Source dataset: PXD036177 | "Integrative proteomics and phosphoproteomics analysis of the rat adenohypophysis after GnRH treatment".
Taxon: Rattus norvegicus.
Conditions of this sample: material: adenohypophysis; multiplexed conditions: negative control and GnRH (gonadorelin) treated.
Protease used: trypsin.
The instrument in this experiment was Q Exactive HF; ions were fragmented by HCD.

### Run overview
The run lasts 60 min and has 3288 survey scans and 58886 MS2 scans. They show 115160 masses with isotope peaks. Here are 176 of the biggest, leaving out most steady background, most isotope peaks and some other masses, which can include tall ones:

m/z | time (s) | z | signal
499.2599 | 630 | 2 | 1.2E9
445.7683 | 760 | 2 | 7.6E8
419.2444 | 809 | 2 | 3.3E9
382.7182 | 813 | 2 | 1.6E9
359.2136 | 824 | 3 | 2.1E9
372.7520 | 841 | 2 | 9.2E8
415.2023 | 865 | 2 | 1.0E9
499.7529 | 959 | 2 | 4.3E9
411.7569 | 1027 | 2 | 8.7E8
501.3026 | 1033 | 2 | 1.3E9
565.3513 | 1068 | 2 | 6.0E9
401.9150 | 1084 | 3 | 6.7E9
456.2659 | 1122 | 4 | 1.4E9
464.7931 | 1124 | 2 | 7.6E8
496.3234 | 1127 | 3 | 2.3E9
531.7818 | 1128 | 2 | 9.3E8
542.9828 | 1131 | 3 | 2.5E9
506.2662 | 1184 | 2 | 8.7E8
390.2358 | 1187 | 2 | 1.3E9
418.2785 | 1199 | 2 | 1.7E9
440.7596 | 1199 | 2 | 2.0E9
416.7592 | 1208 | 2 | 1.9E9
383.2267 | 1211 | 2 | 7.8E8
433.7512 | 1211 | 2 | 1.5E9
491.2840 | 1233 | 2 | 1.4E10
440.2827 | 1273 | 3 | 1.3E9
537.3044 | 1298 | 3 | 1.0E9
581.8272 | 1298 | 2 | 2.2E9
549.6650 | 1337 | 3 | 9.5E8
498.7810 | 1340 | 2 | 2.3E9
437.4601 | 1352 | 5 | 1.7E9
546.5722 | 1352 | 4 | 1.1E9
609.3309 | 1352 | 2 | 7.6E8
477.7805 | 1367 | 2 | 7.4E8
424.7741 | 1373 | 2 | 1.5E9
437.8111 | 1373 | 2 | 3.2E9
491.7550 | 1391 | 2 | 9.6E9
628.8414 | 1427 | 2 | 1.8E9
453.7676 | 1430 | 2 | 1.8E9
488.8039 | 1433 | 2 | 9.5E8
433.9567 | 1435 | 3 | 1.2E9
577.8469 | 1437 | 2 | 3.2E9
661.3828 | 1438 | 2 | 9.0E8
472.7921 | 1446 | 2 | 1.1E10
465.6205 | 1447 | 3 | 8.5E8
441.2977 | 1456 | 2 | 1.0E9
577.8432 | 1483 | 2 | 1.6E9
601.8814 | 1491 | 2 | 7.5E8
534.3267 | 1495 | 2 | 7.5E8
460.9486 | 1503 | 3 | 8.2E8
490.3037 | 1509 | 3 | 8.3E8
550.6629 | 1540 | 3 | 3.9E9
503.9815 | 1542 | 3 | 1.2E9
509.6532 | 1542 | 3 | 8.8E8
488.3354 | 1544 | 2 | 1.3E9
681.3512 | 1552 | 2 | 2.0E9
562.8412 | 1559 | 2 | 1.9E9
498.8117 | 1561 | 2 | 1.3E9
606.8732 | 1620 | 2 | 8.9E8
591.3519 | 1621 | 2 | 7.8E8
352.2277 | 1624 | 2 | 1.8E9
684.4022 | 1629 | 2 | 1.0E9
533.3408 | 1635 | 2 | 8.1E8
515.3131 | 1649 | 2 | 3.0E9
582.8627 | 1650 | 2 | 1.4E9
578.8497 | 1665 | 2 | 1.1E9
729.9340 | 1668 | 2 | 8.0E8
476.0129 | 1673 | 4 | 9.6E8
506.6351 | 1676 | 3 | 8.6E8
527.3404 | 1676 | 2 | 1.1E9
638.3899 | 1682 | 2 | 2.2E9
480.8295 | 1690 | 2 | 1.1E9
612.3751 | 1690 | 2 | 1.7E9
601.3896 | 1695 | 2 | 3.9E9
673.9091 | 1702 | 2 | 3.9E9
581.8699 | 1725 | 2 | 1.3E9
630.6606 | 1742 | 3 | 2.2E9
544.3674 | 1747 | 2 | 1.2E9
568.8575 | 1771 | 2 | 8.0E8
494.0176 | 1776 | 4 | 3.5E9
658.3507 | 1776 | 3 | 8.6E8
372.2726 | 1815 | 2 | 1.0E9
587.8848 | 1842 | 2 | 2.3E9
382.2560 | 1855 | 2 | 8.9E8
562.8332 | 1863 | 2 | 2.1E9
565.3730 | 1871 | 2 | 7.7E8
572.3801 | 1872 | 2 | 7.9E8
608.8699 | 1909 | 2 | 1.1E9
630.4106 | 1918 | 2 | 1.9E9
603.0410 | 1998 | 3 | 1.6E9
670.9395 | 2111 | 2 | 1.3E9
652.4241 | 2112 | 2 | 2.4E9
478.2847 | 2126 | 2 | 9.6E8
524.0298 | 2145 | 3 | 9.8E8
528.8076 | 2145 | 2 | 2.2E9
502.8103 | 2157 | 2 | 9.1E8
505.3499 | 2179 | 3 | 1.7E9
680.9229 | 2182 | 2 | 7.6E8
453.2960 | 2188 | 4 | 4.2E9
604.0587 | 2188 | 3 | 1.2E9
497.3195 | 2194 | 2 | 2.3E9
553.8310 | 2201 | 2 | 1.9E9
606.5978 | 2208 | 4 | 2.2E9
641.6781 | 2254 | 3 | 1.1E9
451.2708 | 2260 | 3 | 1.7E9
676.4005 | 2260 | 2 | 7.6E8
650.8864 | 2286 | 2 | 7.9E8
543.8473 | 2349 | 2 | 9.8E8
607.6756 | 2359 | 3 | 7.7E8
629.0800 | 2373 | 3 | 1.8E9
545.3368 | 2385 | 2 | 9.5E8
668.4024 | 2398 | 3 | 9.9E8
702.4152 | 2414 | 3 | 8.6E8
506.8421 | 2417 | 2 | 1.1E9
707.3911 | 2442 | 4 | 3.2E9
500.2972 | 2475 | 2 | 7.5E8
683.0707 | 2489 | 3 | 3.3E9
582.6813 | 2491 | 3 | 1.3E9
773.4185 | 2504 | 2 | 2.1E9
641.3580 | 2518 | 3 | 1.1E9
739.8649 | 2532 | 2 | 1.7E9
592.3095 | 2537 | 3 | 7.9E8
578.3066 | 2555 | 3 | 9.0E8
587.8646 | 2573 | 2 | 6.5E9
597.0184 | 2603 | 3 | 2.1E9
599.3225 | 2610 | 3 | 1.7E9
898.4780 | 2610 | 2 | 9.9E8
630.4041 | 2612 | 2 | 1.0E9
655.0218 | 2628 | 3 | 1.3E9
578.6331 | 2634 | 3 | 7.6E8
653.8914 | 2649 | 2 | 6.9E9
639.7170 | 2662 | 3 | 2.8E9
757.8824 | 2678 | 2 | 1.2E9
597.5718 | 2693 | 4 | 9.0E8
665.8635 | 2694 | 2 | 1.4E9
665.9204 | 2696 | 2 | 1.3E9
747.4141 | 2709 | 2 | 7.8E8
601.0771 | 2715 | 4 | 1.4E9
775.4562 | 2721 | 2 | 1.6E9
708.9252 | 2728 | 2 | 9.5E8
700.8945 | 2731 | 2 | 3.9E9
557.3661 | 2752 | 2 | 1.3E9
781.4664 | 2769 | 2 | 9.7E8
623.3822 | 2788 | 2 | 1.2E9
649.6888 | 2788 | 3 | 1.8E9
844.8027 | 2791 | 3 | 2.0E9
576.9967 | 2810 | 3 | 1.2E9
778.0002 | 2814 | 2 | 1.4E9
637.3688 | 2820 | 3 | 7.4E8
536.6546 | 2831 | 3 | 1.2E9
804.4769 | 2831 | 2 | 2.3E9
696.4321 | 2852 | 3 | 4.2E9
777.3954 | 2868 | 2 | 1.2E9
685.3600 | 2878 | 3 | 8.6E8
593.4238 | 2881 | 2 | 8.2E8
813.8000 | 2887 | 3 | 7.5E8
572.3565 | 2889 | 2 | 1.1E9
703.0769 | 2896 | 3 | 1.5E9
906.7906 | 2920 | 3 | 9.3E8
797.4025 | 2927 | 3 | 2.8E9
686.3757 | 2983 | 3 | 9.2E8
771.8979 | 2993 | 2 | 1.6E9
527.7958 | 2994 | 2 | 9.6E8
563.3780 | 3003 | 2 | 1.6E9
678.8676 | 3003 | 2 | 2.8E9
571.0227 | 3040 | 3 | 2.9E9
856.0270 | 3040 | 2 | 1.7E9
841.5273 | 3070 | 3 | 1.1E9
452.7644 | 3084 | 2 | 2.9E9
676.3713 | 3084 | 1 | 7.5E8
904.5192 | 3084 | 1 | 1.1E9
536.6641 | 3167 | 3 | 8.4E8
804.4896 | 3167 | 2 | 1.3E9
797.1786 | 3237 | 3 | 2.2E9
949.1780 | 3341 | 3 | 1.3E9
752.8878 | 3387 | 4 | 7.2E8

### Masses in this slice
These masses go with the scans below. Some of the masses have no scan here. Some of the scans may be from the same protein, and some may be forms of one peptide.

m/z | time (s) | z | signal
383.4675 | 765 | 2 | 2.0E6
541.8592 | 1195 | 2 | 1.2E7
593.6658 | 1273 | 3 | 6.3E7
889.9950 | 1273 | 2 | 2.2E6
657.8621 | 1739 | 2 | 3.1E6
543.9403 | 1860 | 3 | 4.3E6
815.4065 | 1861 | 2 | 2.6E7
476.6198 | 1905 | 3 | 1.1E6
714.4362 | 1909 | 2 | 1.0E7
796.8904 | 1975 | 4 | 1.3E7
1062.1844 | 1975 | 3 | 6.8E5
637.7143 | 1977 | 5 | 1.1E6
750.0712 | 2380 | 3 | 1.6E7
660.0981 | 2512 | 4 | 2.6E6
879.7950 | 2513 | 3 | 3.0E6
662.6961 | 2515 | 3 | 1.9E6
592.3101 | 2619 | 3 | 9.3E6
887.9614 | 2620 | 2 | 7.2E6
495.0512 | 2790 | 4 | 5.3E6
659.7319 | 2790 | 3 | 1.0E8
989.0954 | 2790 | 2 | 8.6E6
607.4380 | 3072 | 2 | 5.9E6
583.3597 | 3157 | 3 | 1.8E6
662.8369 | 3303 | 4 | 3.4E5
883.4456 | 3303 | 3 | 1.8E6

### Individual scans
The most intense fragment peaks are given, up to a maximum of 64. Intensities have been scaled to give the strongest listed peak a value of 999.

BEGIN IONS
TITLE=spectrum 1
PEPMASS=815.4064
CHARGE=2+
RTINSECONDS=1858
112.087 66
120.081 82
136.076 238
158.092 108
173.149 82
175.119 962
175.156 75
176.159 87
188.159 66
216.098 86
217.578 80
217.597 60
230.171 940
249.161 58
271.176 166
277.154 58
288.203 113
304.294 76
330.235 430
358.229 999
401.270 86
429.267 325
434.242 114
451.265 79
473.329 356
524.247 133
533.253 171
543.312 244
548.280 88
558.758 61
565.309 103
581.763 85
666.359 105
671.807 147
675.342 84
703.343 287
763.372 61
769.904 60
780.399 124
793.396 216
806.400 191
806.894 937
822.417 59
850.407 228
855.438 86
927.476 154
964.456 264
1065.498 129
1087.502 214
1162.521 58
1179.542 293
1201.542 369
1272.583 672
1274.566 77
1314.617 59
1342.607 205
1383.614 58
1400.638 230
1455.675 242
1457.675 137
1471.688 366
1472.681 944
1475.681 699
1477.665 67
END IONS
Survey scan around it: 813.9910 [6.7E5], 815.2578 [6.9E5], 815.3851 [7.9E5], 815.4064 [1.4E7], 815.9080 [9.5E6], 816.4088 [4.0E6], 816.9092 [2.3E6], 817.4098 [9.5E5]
Fragment annotation: y1 +R = 175.119 | y2 +L = 288.203 | y3 +Y = 451.265 | y4 +N = 565.309 | y5 +T = 666.359 | y6 +N = 780.399 | y7 +F = 927.476 | y8 +C[+57.0215] = 1087.502 | y9 +N = 1201.542 | y10 +A = 1272.583 | b1 +[+229.1629]-Q = 358.229 | b2 +A = 429.267 | b3 +N = 543.312 | b4 +C[+57.0215] = 703.343 | b5 +F = 850.407 | b6 +N = 964.456 | b7 +T = 1065.498 | b8 +N = 1179.542 | b9 +Y = 1342.607 | b10 +L = 1455.675 | y1-NH3 = 158.092 | y2-NH3 = 271.176 | y3-NH3 = 434.242 | y4-NH3 = 548.280 | y6-NH3 = 763.372 | b8-NH3 = 1162.521 | a1 = 330.235 | a2 = 401.270 | a4 = 675.342 | a5 = 822.417 | a9 = 1314.617 | precursor-H2O²⁺ = 806.400 | precursor-NH3²⁺ = 806.894 | NT internal = 216.098 | YL-CO internal = 249.161 | YL internal = 277.154 | R-NH3 immonium = 112.087 | F immonium = 120.081 | Y immonium = 136.076 | tag ion = 230.171
Candidate: [+229.1629]-QANC[+57.0215]FNTNYLR [firm, 99%]

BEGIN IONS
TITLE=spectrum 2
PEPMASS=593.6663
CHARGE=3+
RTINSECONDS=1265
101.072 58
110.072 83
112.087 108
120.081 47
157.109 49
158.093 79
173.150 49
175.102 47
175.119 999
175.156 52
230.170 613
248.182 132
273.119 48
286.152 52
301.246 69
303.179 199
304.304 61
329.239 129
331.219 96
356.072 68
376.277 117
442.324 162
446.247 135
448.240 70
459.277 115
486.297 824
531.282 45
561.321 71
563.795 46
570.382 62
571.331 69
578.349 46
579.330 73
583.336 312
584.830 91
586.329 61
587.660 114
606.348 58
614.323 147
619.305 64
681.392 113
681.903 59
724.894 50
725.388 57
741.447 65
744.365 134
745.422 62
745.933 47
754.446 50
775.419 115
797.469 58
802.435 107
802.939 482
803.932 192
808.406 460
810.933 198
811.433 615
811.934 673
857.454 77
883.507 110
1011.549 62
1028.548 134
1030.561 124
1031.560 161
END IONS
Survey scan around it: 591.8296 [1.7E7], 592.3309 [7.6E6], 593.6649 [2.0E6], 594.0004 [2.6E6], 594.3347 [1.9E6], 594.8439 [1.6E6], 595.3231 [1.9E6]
Fragment annotation: y1 +R = 175.119 | y5 = 614.323 | y6²⁺ +K[+229.1629] = 486.297 | y10²⁺ = 724.894 | b1 +[+229.1629]-T = 331.219 | b2 +Q = 459.277 | b3 +F = 606.348 | b5 +SD = 808.406 | b6²⁺ +K[+229.1629] = 583.336 | b8²⁺ +PV = 681.392 | b9²⁺ +Q = 745.422 | b10²⁺ +D = 802.939 | y1-H2O = 157.109 | y1-NH3 = 158.093 | y2-NH3 = 273.119 | a3 = 578.349 | precursor-H2O³⁺ = 587.660 | Q immonium = 101.072 | R-NH3 immonium = 112.087 | F immonium = 120.081 | tag ion = 230.170
Candidate: [+229.1629]-TQFSDK[+229.1629]PVQDR [firm, 99%]

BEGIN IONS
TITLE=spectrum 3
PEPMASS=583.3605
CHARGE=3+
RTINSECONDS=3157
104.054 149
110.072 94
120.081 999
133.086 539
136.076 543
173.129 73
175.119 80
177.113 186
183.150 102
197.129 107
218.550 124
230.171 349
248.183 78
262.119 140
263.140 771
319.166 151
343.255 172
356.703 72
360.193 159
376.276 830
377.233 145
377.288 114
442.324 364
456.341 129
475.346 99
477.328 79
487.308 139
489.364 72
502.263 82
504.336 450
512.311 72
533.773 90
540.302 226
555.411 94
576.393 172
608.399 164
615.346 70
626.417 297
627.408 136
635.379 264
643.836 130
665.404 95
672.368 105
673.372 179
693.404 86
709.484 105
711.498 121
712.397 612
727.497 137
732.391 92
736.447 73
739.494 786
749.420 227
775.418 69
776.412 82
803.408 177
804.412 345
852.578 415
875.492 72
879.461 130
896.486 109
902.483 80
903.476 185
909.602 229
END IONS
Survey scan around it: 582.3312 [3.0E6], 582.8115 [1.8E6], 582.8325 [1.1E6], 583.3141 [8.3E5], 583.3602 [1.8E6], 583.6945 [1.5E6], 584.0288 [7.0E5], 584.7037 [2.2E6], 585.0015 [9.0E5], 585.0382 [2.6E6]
Fragment annotation: y1 +K[+229.1629] = 376.276 | y2 +Q = 504.336 | y3 +M = 635.379 | y4 +N = 749.420 | y5 +F = 896.486 | b1 +[+229.1629]-I = 343.255 | b2 +V = 442.324 | b5 +PSL = 739.494 | b6 +L = 852.578 | y2-NH3 = 487.308 | y4-NH3 = 732.391 | y5-NH3 = 879.461 | b4-H2O = 608.399 | a5 = 711.498 | VP internal = 197.129 | FN internal = 262.119 | PSLLFN internal = 672.368 | M immonium = 104.054 | F immonium = 120.081 | tag ion = 230.171
Candidate: [+229.1629]-IVPSLLFNMQK[+229.1629] [firm, 99%]

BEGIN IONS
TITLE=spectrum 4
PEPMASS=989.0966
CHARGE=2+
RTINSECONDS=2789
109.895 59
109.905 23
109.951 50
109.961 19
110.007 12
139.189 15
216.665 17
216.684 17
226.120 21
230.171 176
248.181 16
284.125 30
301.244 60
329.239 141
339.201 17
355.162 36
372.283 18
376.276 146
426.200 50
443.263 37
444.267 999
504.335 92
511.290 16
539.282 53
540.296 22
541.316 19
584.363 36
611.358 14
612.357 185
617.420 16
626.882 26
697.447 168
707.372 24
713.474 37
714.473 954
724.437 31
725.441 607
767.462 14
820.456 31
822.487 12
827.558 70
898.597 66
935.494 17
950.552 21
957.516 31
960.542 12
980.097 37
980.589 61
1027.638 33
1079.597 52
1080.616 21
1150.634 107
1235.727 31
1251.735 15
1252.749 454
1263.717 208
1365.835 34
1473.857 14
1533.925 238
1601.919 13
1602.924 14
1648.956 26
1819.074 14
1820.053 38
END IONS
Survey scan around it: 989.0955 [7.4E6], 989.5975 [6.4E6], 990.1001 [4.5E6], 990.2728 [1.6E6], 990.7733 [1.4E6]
Fragment annotation: y1 +K[+229.1629] = 376.276 | y2 +Q = 504.335 | y3 +L = 617.420 | y4 +P = 714.473 | y5 +I = 827.558 | y6 +A = 898.597 | y7 +E = 1027.638 | y9 +PQ = 1252.749 | y9²⁺ = 626.882 | y10 +L = 1365.835 | y12 +PA = 1533.925 | y12²⁺ = 767.462 | y13 +D = 1648.956 | b1 +[+229.1629]-V = 329.239 | b2 +D = 444.267 | b3 +P = 541.316 | b4 +A = 612.357 | b5 +L = 725.441 | b6 +P = 822.487 | b7 +Q = 950.552 | b8 +E = 1079.597 | b9 +A = 1150.634 | b10 +I = 1263.717 | b12 +PL = 1473.857 | b13 +Q = 1601.919 | y4-NH3 = 697.447 | y9-NH3 = 1235.727 | a1 = 301.244 | a4 = 584.363 | precursor-H2O²⁺ = 980.097 | precursor-NH3²⁺ = 980.589 | PQ internal = 226.120 | DPA internal = 284.125 | LPQ internal = 339.201 | PQE internal = 355.162 | PQEA internal = 426.200 | PQEAI internal = 539.282 | tag ion = 230.171 | b13 iso1 = 1602.924
Candidate: [+229.1629]-VDPALPQEAIPLQK[+229.1629] [firm, 99%]

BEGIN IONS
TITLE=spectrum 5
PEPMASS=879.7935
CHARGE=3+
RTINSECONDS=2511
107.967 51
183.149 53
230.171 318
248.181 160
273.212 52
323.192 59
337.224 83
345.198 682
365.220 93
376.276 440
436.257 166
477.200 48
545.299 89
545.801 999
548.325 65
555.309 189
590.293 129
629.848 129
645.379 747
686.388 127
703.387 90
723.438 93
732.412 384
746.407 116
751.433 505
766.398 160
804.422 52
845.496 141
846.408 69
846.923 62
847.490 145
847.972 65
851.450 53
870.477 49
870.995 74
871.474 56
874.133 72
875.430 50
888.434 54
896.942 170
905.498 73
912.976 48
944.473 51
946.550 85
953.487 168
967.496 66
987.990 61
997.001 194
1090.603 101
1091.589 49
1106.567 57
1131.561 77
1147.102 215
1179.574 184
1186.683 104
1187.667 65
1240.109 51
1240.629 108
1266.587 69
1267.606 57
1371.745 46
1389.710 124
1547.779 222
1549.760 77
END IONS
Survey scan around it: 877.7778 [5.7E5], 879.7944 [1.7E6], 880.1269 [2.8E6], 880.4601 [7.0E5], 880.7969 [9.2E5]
Fragment annotation: y1 +K[+229.1629] = 376.276 | y3 +GD = 548.325 | y4 +P = 645.379 | y4²⁺ = 323.192 | y5 +S = 732.412 | y6 +L = 845.496 | y7 +T = 946.550 | y8 +C[+57.0215] = 1106.567 | y9 +C[+57.0215] = 1266.587 | y12 +PAL = 1547.779 | y16²⁺ = 1147.102 | b1 +[+229.1629]-N[+0.9840] = 345.198 | b5 = 1090.603 | b5²⁺ = 545.801 | b6 +P = 1187.667 | b7²⁺ +A = 629.848 | b8²⁺ +L = 686.388 | b9²⁺ +C[+57.0215] = 766.398 | b10²⁺ +C[+57.0215] = 846.408 | b11²⁺ +T = 896.942 | b12²⁺ +L = 953.487 | b13²⁺ +S = 997.001 | b16²⁺ +PGD = 1131.561 | b11-NH3²⁺ = 888.434 | b12-H2O²⁺ = 944.473 | b13-H2O²⁺ = 987.990 | SWK[+229.1629]D internal = 746.407 | tag ion = 230.171
Candidate: [+229.1629]-N[+0.9840]SWK[+229.1629]DPALC[+57.0215]C[+57.0215]TLSPGDK[+229.1629] [firm, 99%]

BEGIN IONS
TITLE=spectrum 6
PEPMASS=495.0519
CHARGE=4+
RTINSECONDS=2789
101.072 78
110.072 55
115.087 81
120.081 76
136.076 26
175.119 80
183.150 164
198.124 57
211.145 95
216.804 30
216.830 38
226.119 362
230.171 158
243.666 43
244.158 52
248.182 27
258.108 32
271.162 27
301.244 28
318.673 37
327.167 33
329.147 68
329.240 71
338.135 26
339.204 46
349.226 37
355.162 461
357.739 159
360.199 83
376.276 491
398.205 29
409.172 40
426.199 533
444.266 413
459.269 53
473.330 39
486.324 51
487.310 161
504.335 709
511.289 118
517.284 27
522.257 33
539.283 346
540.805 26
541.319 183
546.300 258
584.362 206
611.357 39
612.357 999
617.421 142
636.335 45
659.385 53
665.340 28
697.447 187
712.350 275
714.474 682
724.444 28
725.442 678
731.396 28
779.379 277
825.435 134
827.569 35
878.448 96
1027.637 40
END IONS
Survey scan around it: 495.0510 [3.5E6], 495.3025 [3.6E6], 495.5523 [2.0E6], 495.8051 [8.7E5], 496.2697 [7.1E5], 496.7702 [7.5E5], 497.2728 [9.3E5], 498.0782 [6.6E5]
Same neutral mass as scan 4, in a different charge state and at about the same time. Shared peaks include that scan's b3, b4, b5, y1, y2, y3, y4 and y7.
Fragment annotation: y1 +K[+229.1629] = 376.276 | y2 +Q = 504.335 | y3 +L = 617.421 | y4 +P = 714.474 | y4²⁺ = 357.739 | y7 +EAI = 1027.637 | b1 +[+229.1629]-V = 329.240 | b2 +D = 444.266 | b3 +P = 541.319 | b4 +A = 612.357 | b5 +L = 725.442 | y2-H2O = 486.324 | y2-NH3 = 487.310 | y2-NH3²⁺ = 244.158 | y4-NH3 = 697.447 | y4-NH3²⁺ = 349.226 | a1 = 301.244 | a4 = 584.362 | LP-CO internal = 183.150 | PQ-CO internal = 198.124 | LP internal = 211.145 | PQ internal = 226.119 | QE internal = 258.108 | QEA internal = 329.147 | LPQ internal = 339.204 | PQE internal = 355.162 | PQEA internal = 426.199 | PQEAI internal = 539.283 | PALPQE internal = 636.335 | Q immonium = 101.072 | tag ion = 230.171
Candidate: [+229.1629]-VDPALPQEAIPLQK[+229.1629] [firm, 99%]
Another precursor seems to contribute: [+229.1629]-YFGDIISVGQR, charge 3, m/z 495.28; its peaks: y1 = 175.119 | y3 = 360.199 | y4 = 459.269 | y5 = 546.300 | y6 = 659.385 | b4 = 712.350 | b5 = 825.435

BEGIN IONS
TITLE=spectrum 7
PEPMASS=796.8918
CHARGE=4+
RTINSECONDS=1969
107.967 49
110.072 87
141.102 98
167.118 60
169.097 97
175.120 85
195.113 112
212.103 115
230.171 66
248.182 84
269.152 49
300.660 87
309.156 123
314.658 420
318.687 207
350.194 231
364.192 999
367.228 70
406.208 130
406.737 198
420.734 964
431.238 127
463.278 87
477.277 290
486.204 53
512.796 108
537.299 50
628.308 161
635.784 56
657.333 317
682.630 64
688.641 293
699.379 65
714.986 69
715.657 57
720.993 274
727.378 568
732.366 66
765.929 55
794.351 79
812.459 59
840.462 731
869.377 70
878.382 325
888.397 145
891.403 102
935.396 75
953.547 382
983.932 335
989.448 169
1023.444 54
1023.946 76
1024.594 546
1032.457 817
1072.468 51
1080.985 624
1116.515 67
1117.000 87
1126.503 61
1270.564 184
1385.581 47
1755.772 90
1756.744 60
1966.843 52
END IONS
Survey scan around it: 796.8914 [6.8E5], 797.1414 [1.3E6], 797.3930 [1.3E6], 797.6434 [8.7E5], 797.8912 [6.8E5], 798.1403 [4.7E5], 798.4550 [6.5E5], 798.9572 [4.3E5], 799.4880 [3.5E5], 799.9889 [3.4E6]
Fragment annotation: y1 +R = 175.120 | y4 +GQA = 431.238 | y6 +PE = 657.333 | y8 +C[+57.0215]A = 888.397 | y9 +T = 989.448 | y10 +H = 1126.503 | y12 +GS = 1270.564 | y12²⁺ = 635.784 | y13 +D = 1385.581 | y16 +PC[+57.0215]L = 1755.772 | y16²⁺ = 878.382 | y17²⁺ +N = 935.396 | y18 +P = 1966.843 | y18²⁺ = 983.932 | y19²⁺ +P = 1032.457 | y19³⁺ = 688.641 | y20²⁺ +P = 1080.985 | y20³⁺ = 720.993 | b1 +[+229.1629]-H = 367.228 | b3 +TC[+57.0215] = 628.308 | b3²⁺ = 314.658 | b4 +V = 727.378 | b4²⁺ = 364.192 | b5 +L = 840.462 | b5²⁺ = 420.734 | b6 +I = 953.547 | b6²⁺ = 477.277 | b7 +A = 1024.594 | b7²⁺ = 512.796 | y16-H2O²⁺ = 869.377 | y19-H2O²⁺ = 1023.444 | y19-NH3²⁺ = 1023.946 | y20-NH3²⁺ = 1072.468 | a4 = 699.379 | AP-CO internal = 141.102 | PP-CO internal = 167.118 | AP internal = 169.097 | PP internal = 195.113 | PN internal = 212.103 | PPN internal = 309.156 | PPPN internal = 406.208 | PC[+57.0215]LD internal = 486.204 | H immonium = 110.072 | tag ion = 230.171
Candidate: [+229.1629]-HTC[+57.0215]VLIAPPPNPC[+57.0215]LDGSHTC[+57.0215]APEGQAR [firm, 99%]

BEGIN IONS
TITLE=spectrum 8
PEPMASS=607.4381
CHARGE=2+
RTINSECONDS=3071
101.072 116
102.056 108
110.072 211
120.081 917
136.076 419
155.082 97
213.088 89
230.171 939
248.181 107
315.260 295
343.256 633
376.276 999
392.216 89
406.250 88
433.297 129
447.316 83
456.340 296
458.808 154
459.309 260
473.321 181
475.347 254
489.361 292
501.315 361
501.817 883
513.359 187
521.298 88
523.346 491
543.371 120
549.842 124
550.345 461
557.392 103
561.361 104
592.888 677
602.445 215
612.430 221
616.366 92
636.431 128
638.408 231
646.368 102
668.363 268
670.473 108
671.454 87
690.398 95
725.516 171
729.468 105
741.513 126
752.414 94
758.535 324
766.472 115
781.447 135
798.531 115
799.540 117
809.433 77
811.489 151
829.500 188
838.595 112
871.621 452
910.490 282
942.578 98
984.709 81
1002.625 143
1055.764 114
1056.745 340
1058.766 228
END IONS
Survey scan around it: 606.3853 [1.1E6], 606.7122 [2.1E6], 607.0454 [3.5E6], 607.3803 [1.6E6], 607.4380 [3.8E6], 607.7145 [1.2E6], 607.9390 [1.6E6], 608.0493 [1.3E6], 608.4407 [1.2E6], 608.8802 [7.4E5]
Fragment annotation: y1 +K[+229.1629] = 376.276 | y2 +L = 489.361 | y3 +L = 602.445 | y5 +GV = 758.535 | y6 +L = 871.621 | b1 +[+229.1629]-I = 343.256 | b2 +L = 456.340 | b3 +G = 513.359 | b4 +V = 612.430 | b5 +L = 725.516 | b6 +L = 838.595 | y5-NH3 = 741.513 | a1 = 315.260 | tag ion = 230.171
Candidate: [+229.1629]-ILGVLLK[+229.1629] [tentative, 50%]; or [+229.1629]-IIGVIIK[+229.1629] [speculative, 30%]
The I/L forms fit the peaks equally well.

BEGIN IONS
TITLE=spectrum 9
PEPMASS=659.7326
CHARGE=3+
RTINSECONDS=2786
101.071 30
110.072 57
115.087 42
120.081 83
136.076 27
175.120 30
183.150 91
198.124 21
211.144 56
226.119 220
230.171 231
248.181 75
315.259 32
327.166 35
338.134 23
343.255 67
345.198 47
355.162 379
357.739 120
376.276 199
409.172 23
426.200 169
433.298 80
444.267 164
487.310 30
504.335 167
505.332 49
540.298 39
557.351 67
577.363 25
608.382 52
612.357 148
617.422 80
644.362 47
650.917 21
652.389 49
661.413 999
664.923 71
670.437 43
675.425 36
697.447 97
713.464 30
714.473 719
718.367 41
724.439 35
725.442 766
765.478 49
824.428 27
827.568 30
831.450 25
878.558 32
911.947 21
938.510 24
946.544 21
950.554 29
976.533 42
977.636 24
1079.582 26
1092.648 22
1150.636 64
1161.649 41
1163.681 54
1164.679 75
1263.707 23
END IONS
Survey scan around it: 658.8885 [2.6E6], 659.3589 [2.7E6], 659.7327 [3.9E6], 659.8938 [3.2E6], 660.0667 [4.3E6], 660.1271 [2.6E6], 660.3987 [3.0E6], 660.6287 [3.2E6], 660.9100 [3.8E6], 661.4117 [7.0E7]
Same neutral mass as scan 6, at another charge and at about the same time. Recurring here: scan 6's b2, b4, b5, y1, y2, y3, y4 and y4²⁺.
Fragment annotation: y1 +K[+229.1629] = 376.276 | y2 +Q = 504.335 | y3 +L = 617.422 | y4 +P = 714.473 | y4²⁺ = 357.739 | b2 +[+229.1629]-VD = 444.267 | b4 +PA = 612.357 | b5 +L = 725.442 | b7 +PQ = 950.554 | b9 +EA = 1150.636 | b10 +I = 1263.707 | y2-NH3 = 487.310 | y4-NH3 = 697.447 | LP-CO internal = 183.150 | PQ-CO internal = 198.124 | LP internal = 211.144 | PQ internal = 226.119 | PQE internal = 355.162 | PQEA internal = 426.200 | Q immonium = 101.071 | tag ion = 230.171
Candidate: [+229.1629]-VDPALPQEAIPLQK[+229.1629] [firm, 99%]

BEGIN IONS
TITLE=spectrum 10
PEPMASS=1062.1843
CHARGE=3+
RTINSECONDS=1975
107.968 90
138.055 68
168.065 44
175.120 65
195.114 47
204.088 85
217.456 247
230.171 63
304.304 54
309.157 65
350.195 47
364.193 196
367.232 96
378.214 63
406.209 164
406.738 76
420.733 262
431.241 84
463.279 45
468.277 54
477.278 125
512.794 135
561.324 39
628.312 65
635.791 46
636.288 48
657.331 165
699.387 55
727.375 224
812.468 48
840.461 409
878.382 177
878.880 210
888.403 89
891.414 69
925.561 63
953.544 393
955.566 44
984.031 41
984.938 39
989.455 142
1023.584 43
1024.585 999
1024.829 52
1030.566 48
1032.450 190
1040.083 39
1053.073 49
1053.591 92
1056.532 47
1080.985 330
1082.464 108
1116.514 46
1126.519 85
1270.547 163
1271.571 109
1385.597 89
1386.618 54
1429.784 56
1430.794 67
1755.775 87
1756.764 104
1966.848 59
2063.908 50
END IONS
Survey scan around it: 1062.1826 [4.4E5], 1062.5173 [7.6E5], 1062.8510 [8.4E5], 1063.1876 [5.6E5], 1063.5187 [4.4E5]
Same neutral mass as scan 7, in a different charge state and at about the same time. The peaks in common include that scan's y12, y12²⁺, y13, y16, y16²⁺, y18, y19²⁺ and y20²⁺.
Fragment annotation: y1 +R = 175.120 | y4 +GQA = 431.241 | y6 +PE = 657.331 | y8 +C[+57.0215]A = 888.403 | y9 +T = 989.455 | y10 +H = 1126.519 | y12 +GS = 1270.547 | y12²⁺ = 635.791 | y13 +D = 1385.597 | y16 +PC[+57.0215]L = 1755.775 | y16²⁺ = 878.382 | y18 +PN = 1966.848 | y19 +P = 2063.908 | y19²⁺ = 1032.450 | y20²⁺ +P = 1080.985 | y21²⁺ +A = 1116.514 | b1 +[+229.1629]-H = 367.232 | b2 +T = 468.277 | b3 +C[+57.0215] = 628.312 | b4 +V = 727.375 | b4²⁺ = 364.193 | b5 +L = 840.461 | b5²⁺ = 420.733 | b6 +I = 953.544 | b6²⁺ = 477.278 | b7 +A = 1024.585 | b7²⁺ = 512.794 | b8²⁺ +P = 561.324 | b11 +PPN = 1429.784 | a4 = 699.387 | a5 = 812.468 | PP internal = 195.114 | PPN internal = 309.157 | PPPN internal = 406.209 | tag ion = 230.171 | y12²⁺ iso1 = 636.288 | y16²⁺ iso1 = 878.880 | b11 iso1 = 1430.794
Candidate: [+229.1629]-HTC[+57.0215]VLIAPPPNPC[+57.0215]LDGSHTC[+57.0215]APEGQAR [firm, 99%]

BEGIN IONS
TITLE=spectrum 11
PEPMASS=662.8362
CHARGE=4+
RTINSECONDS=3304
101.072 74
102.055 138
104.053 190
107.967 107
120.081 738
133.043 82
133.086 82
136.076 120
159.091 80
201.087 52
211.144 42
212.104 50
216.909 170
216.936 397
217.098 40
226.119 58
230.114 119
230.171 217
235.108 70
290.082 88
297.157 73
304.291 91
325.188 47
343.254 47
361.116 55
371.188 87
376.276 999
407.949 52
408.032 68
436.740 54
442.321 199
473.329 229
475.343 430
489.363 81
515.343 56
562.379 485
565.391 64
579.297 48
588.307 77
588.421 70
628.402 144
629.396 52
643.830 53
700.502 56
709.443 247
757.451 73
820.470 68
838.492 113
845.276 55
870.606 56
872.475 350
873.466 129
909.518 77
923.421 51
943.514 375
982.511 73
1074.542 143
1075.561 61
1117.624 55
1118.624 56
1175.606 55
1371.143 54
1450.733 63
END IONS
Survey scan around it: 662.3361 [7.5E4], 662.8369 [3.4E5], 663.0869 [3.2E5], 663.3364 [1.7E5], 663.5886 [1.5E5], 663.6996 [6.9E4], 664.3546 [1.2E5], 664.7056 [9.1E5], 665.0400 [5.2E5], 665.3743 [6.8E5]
Fragment annotation: y1 +K[+229.1629] = 376.276 | y2 +V = 475.343 | y3 +S = 562.379 | y4 +F = 709.443 | y5 +E = 838.492 | y6 +A = 909.518 | b1 +[+229.1629]-L = 343.254 | b2 +V = 442.321 | b3 +W = 628.402 | b4 +E = 757.451 | b5 +D = 872.475 | b6 +A = 943.514 | b7 +M = 1074.542 | b8 +T = 1175.606 | b10 +QF = 1450.733 | y5-H2O = 820.470 | EA internal = 201.087 | TQ-H2O internal = 212.104 | FS-H2O internal = 217.098 | TQ internal = 230.114 | FS internal = 235.108 | C[+57.0215]E internal = 290.082 | C[+57.0215]EA internal = 361.116 | Q immonium = 101.072 | E immonium = 102.055 | M immonium = 104.053 | F immonium = 120.081 | C(cam) immonium = 133.043 | W immonium = 159.091 | tag ion = 230.171
Candidate: [+229.1629]-LVWEDAMTQFC[+57.0215]EAEFSVK[+229.1629] [firm, 99%]

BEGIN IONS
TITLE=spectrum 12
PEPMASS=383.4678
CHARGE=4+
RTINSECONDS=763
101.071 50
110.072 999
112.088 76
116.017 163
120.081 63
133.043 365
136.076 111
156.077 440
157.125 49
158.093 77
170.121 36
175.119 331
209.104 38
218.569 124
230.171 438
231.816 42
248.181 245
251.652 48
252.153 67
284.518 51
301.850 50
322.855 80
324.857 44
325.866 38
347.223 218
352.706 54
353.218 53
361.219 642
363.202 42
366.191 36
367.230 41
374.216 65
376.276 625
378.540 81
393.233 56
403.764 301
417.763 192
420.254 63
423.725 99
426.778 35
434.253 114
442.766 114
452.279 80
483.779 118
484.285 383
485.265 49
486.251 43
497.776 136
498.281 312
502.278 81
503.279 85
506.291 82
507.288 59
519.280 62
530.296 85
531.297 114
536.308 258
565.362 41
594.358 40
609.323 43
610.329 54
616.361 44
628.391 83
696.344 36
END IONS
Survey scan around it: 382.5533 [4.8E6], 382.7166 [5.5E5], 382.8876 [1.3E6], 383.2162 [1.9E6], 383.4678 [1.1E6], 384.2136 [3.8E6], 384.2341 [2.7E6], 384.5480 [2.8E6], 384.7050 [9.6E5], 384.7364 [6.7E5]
Fragment annotation: y1 +K[+229.1629] = 376.276 | y2 +C[+57.0215] = 536.308 | y3 +C[+57.0215] = 696.344 | b4²⁺ = 361.219 | b5²⁺ +L = 417.763 | b6²⁺ +C[+57.0215] = 497.776 | y2-NH3 = 519.280 | b4-NH3²⁺ = 352.706 | H immonium = 110.072 | R-NH3 immonium = 112.088 | C(cam) immonium = 133.043 | tag ion = 230.171 | b6²⁺ iso1 = 498.281
Candidate: [+229.1629]-TRPHLC[+57.0215]C[+57.0215]K[+229.1629] isolated at M+1 [good, 90%]

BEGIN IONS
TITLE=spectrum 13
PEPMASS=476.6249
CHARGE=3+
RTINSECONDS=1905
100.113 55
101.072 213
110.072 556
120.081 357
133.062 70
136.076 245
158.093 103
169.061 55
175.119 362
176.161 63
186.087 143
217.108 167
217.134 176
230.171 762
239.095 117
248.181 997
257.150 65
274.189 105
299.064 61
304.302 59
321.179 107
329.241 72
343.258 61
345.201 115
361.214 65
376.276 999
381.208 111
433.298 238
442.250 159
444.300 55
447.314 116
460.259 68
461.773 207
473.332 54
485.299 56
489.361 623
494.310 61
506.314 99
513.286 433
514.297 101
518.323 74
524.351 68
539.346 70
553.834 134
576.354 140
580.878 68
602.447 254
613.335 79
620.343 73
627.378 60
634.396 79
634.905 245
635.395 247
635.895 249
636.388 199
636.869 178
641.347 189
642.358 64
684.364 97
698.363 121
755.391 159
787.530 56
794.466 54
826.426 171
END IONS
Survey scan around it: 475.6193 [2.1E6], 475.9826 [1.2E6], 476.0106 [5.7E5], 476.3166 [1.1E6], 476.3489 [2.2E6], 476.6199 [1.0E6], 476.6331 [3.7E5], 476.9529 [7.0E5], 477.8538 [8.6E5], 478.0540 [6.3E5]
Fragment annotation: y1 +K[+229.1629] = 376.276 | y2 +L = 489.361 | y3 +L = 602.447 | y5 +GQ = 787.530 | b1 +[+229.1629]-D = 345.201 | b2 +P = 442.250 | b3 +A = 513.286 | b4 +Q = 641.347 | b5 +G = 698.363 | b6 +Q = 826.426 | a3 = 485.299 | Q immonium = 101.072 | tag ion = 230.171
Candidate: [+229.1629]-DPAQGQLLK[+229.1629] [firm, 99%]

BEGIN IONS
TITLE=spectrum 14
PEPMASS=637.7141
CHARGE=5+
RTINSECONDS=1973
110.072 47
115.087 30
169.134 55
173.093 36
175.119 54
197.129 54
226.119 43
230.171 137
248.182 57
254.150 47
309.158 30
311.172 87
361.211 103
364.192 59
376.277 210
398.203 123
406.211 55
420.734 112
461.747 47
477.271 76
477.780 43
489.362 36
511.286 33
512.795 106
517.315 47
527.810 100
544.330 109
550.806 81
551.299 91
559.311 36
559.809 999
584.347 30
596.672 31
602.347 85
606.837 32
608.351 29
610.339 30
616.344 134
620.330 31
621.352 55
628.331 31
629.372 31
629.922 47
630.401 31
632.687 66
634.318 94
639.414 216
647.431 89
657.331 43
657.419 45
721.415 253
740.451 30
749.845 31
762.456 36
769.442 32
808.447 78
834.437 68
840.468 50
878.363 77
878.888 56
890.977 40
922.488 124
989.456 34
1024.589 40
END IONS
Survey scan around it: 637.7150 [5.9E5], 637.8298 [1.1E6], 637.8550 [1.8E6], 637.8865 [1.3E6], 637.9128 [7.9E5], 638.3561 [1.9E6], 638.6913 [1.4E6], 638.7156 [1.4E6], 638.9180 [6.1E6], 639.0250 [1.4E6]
The same neutral mass as scan 10, at another charge and at about the same time. Shared peaks include that scan's b5²⁺, b6²⁺, b7, b7²⁺, y1, y6, y9 and y16²⁺.
Fragment annotation: y1 +R = 175.119 | y6 = 657.331 | y9 +TC[+57.0215]A = 989.456 | y14²⁺ = 749.845 | y16²⁺ +PC[+57.0215] = 878.363 | b4²⁺ = 364.192 | b5 +L = 840.468 | b5²⁺ = 420.734 | b6²⁺ +I = 477.271 | b7 +A = 1024.589 | b7²⁺ = 512.795 | precursor-NH3⁵⁺ = 634.318 | H immonium = 110.072 | tag ion = 230.171
Candidate: [+229.1629]-HTC[+57.0215]VLIAPPPNPC[+57.0215]LDGSHTC[+57.0215]APEGQAR [good, 90%]

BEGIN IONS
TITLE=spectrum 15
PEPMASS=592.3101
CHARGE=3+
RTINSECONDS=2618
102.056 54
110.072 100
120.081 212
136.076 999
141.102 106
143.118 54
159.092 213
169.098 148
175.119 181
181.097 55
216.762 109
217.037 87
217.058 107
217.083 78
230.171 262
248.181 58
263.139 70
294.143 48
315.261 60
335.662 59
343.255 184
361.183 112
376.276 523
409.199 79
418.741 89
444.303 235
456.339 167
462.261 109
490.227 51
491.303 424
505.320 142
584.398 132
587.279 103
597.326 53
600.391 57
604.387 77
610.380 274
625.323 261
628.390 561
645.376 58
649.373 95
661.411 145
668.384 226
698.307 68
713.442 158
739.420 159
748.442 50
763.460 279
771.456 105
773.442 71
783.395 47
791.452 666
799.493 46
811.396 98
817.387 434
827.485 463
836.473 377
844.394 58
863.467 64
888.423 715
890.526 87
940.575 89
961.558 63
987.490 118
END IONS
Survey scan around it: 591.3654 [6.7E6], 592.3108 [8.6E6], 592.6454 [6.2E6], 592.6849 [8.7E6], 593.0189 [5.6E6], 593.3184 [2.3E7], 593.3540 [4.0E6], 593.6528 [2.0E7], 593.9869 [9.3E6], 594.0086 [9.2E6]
Fragment annotation: y1 +K[+229.1629] = 376.276 | y2 +D = 491.303 | y3 +L = 604.387 | y4 +G = 661.411 | y5 +S = 748.442 | y6 +D = 863.467 | b2 +[+229.1629]-TM = 462.261 | b3 +Y = 625.323 | b4 +W = 811.396 | a3 = 597.326 | Y immonium = 136.076 | W immonium = 159.092 | tag ion = 230.171
Candidate: [+229.1629]-TMYWTDSGLDK[+229.1629] [firm, 99%]
Another precursor seems to contribute: [+229.1629]-LLQENIPAYEK[+229.1629], charge 3, m/z 592.68; its peaks: b2 = 456.339 | y2 = 505.320 | b3 = 584.398 | y3 = 668.384 | b4 = 713.442 | y4 = 739.420 | b5 = 827.485 | y5 = 836.473

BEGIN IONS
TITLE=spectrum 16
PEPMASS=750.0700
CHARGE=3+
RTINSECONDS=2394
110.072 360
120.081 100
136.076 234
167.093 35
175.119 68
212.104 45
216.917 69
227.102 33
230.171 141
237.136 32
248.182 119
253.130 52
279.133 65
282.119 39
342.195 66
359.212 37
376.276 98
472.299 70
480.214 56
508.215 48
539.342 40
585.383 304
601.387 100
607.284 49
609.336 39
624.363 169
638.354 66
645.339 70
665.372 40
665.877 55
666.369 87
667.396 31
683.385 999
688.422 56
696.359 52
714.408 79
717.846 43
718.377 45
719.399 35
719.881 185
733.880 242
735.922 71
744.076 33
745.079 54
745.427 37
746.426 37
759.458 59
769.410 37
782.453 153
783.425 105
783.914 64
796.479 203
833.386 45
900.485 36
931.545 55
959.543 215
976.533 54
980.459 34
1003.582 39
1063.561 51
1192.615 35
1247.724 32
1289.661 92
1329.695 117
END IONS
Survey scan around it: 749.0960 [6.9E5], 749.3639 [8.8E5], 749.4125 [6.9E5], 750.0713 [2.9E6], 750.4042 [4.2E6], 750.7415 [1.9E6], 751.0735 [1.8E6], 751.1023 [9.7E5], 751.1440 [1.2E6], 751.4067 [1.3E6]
Fragment annotation: y1 +R = 175.119 | y7 = 683.385 | y7²⁺ = 342.195 | y8 +V = 782.453 | y10 +GH = 976.533 | y11 +S = 1063.561 | y12 +E = 1192.615 | y13 +P = 1289.661 | y13²⁺ = 645.339 | b1 +[+229.1629]-E = 359.212 | b2 +I = 472.299 | b3 +L = 585.383 | b5 +PN = 796.479 | b6 +Y = 959.543 | b10 = 1329.695 | b11²⁺ +H = 733.880 | y7-H2O = 665.372 | a6 = 931.545 | precursor-H2O³⁺ = 744.076 | PN internal = 212.104 | PE internal = 227.102 | HV internal = 237.136 | SGH internal = 282.119 | PESGH internal = 508.215 | PESGHV internal = 607.284 | H immonium = 110.072 | Y immonium = 136.076 | tag ion = 230.171
Candidate: [+229.1629]-EILPNYPESGHVPPLSGGR [firm, 99%]
Another precursor seems to contribute: [+229.1629]-K[+229.1629]VEGNFNPFASPQK[+229.1629], charge 3, m/z 750.77; its peaks: y1 = 376.276 | y3 = 601.387 | y4 = 688.422 | y5 = 759.458 | y7 = 1003.582 | b7 = 1247.724

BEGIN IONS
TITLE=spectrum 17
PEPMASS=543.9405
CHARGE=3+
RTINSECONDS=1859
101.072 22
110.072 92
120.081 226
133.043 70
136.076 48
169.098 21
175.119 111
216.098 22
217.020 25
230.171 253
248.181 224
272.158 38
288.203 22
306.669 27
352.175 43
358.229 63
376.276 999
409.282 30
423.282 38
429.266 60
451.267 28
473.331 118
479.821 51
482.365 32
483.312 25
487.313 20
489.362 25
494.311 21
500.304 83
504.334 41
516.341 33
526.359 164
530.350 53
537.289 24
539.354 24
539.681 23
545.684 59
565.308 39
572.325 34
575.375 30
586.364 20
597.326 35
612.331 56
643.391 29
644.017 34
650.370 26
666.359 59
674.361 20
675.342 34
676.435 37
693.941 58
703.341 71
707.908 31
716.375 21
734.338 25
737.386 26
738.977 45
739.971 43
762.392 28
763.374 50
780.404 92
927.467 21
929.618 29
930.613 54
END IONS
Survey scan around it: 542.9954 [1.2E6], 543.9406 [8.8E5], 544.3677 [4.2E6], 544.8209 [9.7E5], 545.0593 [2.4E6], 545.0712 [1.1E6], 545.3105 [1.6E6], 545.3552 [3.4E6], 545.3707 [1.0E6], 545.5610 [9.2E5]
The same neutral mass as scan 1, at another charge and at about the same time. Recurring here: scan 1's b4, y1, y2, y3, y4, y5, y6 and y7.
Fragment annotation: y1 +R = 175.119 | y2 +L = 288.203 | y3 +Y = 451.267 | y4 +N = 565.308 | y5 +T = 666.359 | y6 +N = 780.404 | y7 +F = 927.467 | b1 +[+229.1629]-Q = 358.229 | b2 +A = 429.266 | b4 +NC[+57.0215] = 703.341 | y6-H2O = 762.392 | y6-NH3 = 763.374 | a4 = 675.342 | Q immonium = 101.072 | F immonium = 120.081 | C(cam) immonium = 133.043 | Y immonium = 136.076 | tag ion = 230.171
Candidate: [+229.1629]-QANC[+57.0215]FNTNYLR [firm, 99%]

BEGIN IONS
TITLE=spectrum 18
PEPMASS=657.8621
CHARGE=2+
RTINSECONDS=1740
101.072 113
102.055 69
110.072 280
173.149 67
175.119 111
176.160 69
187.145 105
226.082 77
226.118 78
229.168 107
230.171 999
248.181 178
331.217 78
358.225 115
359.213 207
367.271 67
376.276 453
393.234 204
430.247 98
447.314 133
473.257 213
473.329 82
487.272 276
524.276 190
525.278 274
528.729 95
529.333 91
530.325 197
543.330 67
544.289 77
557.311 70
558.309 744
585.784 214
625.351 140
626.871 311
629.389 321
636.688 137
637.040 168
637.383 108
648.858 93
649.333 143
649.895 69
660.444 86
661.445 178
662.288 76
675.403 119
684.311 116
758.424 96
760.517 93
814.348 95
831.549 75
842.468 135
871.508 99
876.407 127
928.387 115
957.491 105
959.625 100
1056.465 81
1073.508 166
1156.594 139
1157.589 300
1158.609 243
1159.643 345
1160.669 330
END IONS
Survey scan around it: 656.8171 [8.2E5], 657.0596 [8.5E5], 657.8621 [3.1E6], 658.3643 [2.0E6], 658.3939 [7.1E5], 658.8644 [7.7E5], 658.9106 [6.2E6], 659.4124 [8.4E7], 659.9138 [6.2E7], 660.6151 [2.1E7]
Fragment annotation: y1 +K[+229.1629] = 376.276 | y5 = 842.468 | y6 +D = 957.491 | b1 +[+229.1629]-Q = 358.225 | b2 +D = 473.257 | precursor-H2O²⁺ = 648.858 | Q immonium = 101.072 | tag ion = 230.171
Candidate: [+229.1629]-QDTSFMK[+229.1629] [good, 90%]

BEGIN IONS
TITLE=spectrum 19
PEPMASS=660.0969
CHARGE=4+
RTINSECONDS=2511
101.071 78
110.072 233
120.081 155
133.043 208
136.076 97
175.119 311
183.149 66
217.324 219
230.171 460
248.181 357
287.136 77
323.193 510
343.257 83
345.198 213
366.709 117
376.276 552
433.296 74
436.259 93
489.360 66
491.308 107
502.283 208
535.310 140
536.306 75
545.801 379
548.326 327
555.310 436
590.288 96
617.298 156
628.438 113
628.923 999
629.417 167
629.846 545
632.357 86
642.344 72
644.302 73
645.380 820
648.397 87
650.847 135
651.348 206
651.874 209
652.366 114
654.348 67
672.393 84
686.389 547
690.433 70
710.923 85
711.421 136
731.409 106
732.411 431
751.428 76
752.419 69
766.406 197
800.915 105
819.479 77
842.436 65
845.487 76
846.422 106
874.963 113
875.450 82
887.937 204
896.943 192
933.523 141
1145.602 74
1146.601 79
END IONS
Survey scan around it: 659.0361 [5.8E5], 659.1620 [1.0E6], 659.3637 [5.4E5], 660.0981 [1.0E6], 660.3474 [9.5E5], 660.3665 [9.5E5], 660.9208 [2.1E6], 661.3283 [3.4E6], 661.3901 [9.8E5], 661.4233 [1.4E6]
Same neutral mass as scan 5, at another charge and at about the same time. The peaks in common include scan 5's b9²⁺, b10²⁺, b11²⁺, y1, y3, y4, y4²⁺ and y5.
Fragment annotation: y1 +K[+229.1629] = 376.276 | y2 +D = 491.308 | y3 +G = 548.326 | y4 +P = 645.380 | y4²⁺ = 323.193 | y5 +S = 732.411 | y5²⁺ = 366.709 | b1 +[+229.1629]-N[+0.9840] = 345.198 | b5²⁺ = 545.801 | b7²⁺ +PA = 629.846 | b8²⁺ +L = 686.389 | b9²⁺ +C[+57.0215] = 766.406 | b10²⁺ +C[+57.0215] = 846.422 | b11²⁺ +T = 896.943 | b11-H2O²⁺ = 887.937 | C(cam) immonium = 133.043 | tag ion = 230.171
Candidate: [+229.1629]-N[+0.9840]SWK[+229.1629]DPALC[+57.0215]C[+57.0215]TLSPGDK[+229.1629] [firm, 99%]

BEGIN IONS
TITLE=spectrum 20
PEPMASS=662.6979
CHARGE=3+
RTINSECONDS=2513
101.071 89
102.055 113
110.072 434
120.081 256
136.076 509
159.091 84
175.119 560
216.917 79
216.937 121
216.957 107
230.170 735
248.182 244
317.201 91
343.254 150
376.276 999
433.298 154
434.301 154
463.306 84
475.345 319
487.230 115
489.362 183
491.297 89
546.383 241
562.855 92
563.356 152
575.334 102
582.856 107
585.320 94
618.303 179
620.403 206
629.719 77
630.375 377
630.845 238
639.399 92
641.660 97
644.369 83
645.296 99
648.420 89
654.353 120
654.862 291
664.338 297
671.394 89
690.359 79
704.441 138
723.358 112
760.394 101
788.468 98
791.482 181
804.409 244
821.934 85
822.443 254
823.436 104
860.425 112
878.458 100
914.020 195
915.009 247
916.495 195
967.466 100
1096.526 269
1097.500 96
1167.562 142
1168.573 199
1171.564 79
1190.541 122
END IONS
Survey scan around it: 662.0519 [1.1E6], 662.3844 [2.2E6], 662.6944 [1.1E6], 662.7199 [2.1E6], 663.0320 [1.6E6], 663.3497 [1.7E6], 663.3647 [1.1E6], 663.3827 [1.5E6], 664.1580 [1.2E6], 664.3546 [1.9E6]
Fragment annotation: y1 +K[+229.1629] = 376.276 | y2 +I = 489.362 | y5 +GGT = 704.441 | y6 +S = 791.482 | b3 +[+229.1629]-TLM = 575.334 | b4 +D = 690.359 | b5 +N = 804.409 | b6 +Y = 967.466 | b7 +E = 1096.526 | E immonium = 102.055 | Y immonium = 136.076 | tag ion = 230.170
Candidate: [+229.1629]-TLMDNYEVSGGTIK[+229.1629] [good, 90%]

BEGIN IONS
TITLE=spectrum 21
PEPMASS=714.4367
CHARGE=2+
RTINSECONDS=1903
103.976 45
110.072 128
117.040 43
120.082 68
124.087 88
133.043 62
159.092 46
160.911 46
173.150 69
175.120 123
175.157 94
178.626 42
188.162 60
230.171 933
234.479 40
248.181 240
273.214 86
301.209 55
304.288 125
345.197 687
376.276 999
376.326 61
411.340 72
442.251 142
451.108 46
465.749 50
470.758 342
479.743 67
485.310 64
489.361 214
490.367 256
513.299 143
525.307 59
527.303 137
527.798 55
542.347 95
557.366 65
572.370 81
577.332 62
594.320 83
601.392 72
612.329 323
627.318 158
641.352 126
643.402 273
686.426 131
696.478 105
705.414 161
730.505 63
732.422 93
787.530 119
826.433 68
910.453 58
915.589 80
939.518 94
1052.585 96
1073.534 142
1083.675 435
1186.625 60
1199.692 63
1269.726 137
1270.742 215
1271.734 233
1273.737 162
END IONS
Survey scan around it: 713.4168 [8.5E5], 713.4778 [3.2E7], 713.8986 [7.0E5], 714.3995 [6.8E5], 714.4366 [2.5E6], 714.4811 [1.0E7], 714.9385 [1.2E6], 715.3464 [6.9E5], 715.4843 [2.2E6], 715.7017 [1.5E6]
The same neutral mass as scan 13, at another charge and at about the same time. Recurring here: that scan's b1, b2, b4, b6, y1, y2 and y5.
Fragment annotation: y1 +K[+229.1629] = 376.276 | y2 +L = 489.361 | y4 +QL = 730.505 | y5 +G = 787.530 | y6 +Q = 915.589 | y8 +PA = 1083.675 | y8²⁺ = 542.347 | b1 +[+229.1629]-D = 345.197 | b2 +P = 442.251 | b4 +AQ = 641.352 | b6 +GQ = 826.433 | b7 +L = 939.518 | b8 +L = 1052.585 | y7-NH3²⁺ = 485.310 | tag ion = 230.171
Candidate: [+229.1629]-DPAQGQLLK[+229.1629] [firm, 99%]

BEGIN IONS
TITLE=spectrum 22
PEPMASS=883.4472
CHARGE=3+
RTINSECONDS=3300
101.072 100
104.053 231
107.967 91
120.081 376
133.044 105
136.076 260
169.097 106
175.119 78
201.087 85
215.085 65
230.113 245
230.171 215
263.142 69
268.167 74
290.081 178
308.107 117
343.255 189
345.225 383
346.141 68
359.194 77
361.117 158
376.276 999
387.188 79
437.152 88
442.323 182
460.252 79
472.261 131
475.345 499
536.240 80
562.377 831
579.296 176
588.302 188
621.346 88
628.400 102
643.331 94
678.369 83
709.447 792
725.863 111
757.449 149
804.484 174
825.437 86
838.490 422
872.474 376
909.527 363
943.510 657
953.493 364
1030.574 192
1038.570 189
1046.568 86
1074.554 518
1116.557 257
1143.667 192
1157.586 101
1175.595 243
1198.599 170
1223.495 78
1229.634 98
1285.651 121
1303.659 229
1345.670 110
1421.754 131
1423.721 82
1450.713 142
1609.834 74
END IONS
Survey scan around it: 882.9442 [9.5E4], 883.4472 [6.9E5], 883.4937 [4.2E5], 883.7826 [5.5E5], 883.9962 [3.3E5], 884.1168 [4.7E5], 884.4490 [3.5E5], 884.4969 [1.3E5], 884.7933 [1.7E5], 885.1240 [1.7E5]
The same neutral mass as scan 11, at another charge and at about the same time. Recurring here: that scan's b7, b8, y1, y2, y3, y4, y5 and y6.
Fragment annotation: y1 +K[+229.1629] = 376.276 | y2 +V = 475.345 | y3 +S = 562.377 | y4 +F = 709.447 | y5 +E = 838.490 | y6 +A = 909.527 | y7 +E = 1038.570 | y8 +C[+57.0215] = 1198.599 | y9 +F = 1345.670 | b1 +[+229.1629]-L = 343.255 | b2 +V = 442.323 | b3 +W = 628.400 | b4 +E = 757.449 | b5 +D = 872.474 | b6 +A = 943.510 | b7 +M = 1074.554 | b8 +T = 1175.595 | b9 +Q = 1303.659 | b8-H2O = 1157.586 | b9-H2O = 1285.651 | EA internal = 201.087 | TQ internal = 230.113 | C[+57.0215]E internal = 290.081 | FC[+57.0215] internal = 308.107 | C[+57.0215]EA internal = 361.117 | FC[+57.0215]E internal = 437.152 | Q immonium = 101.072 | M immonium = 104.053 | F immonium = 120.081 | C(cam) immonium = 133.044 | tag ion = 230.171
Candidate: [+229.1629]-LVWEDAMTQFC[+57.0215]EAEFSVK[+229.1629] [firm, 99%]

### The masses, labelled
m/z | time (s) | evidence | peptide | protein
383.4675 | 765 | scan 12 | [+229.1629]-TRPHLC[+57.0215]C[+57.0215]K[+229.1629] isolated at M+1 | Ecm1
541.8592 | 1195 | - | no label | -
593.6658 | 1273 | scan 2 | [+229.1629]-TQFSDK[+229.1629]PVQDR | Chid1
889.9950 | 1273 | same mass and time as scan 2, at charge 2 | [+229.1629]-TQFSDK[+229.1629]PVQDR | Chid1
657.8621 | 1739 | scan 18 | [+229.1629]-QDTSFMK[+229.1629] | Efr3a
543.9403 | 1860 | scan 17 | [+229.1629]-QANC[+57.0215]FNTNYLR | Ecm1
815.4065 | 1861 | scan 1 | [+229.1629]-QANC[+57.0215]FNTNYLR | Ecm1
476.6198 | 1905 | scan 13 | [+229.1629]-DPAQGQLLK[+229.1629] | Gpd1
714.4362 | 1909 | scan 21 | [+229.1629]-DPAQGQLLK[+229.1629] | Gpd1
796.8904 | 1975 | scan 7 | [+229.1629]-HTC[+57.0215]VLIAPPPNPC[+57.0215]LDGSHTC[+57.0215]APEGQAR | Nid2
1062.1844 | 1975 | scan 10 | [+229.1629]-HTC[+57.0215]VLIAPPPNPC[+57.0215]LDGSHTC[+57.0215]APEGQAR | Nid2
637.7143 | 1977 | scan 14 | [+229.1629]-HTC[+57.0215]VLIAPPPNPC[+57.0215]LDGSHTC[+57.0215]APEGQAR | Nid2
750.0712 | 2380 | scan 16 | [+229.1629]-EILPNYPESGHVPPLSGGR | Nid2
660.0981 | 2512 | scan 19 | [+229.1629]-N[+0.9840]SWK[+229.1629]DPALC[+57.0215]C[+57.0215]TLSPGDK[+229.1629] | Ecm1
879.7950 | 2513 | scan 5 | [+229.1629]-N[+0.9840]SWK[+229.1629]DPALC[+57.0215]C[+57.0215]TLSPGDK[+229.1629] | Ecm1
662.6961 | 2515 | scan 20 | [+229.1629]-TLMDNYEVSGGTIK[+229.1629] | Nfkb1
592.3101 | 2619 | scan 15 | [+229.1629]-TMYWTDSGLDK[+229.1629] | Nid2
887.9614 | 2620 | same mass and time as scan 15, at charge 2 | [+229.1629]-TMYWTDSGLDK[+229.1629] | Nid2
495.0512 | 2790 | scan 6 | [+229.1629]-VDPALPQEAIPLQK[+229.1629] | Ecm1
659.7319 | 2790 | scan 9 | [+229.1629]-VDPALPQEAIPLQK[+229.1629] | Ecm1
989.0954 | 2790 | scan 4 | [+229.1629]-VDPALPQEAIPLQK[+229.1629] | Ecm1
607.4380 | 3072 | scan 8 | [+229.1629]-ILGVLLK[+229.1629] (only a guess) | Nfkb1, if the peptide is right
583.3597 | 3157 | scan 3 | [+229.1629]-IVPSLLFNMQK[+229.1629] | Efr3a
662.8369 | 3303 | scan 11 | [+229.1629]-LVWEDAMTQFC[+57.0215]EAEFSVK[+229.1629] | Ecm1
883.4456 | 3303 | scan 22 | [+229.1629]-LVWEDAMTQFC[+57.0215]EAEFSVK[+229.1629] | Ecm1

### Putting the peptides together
- Scans 1, 4, 5, 6, 9, 11, 12, 17, 19 and 22: 5 peptides of Extracellular matrix protein 1 (Ecm1, Q62894). These scans cover residues 107-120, 257-282 and 500-527 of its 562 residues.
- Scans 3 and 18: 2 peptides of EFR3 homolog A (Efr3a, A0ABK0LXL3). These scans cover residues 224-234 and 543-549 of its 846 residues.
- Scans 7, 10, 14, 15 and 16: 3 peptides of Nidogen-2 (Nid2, B5DFC9). These scans cover residues 460-478, 856-882 and 1220-1230 of its 1396 residues.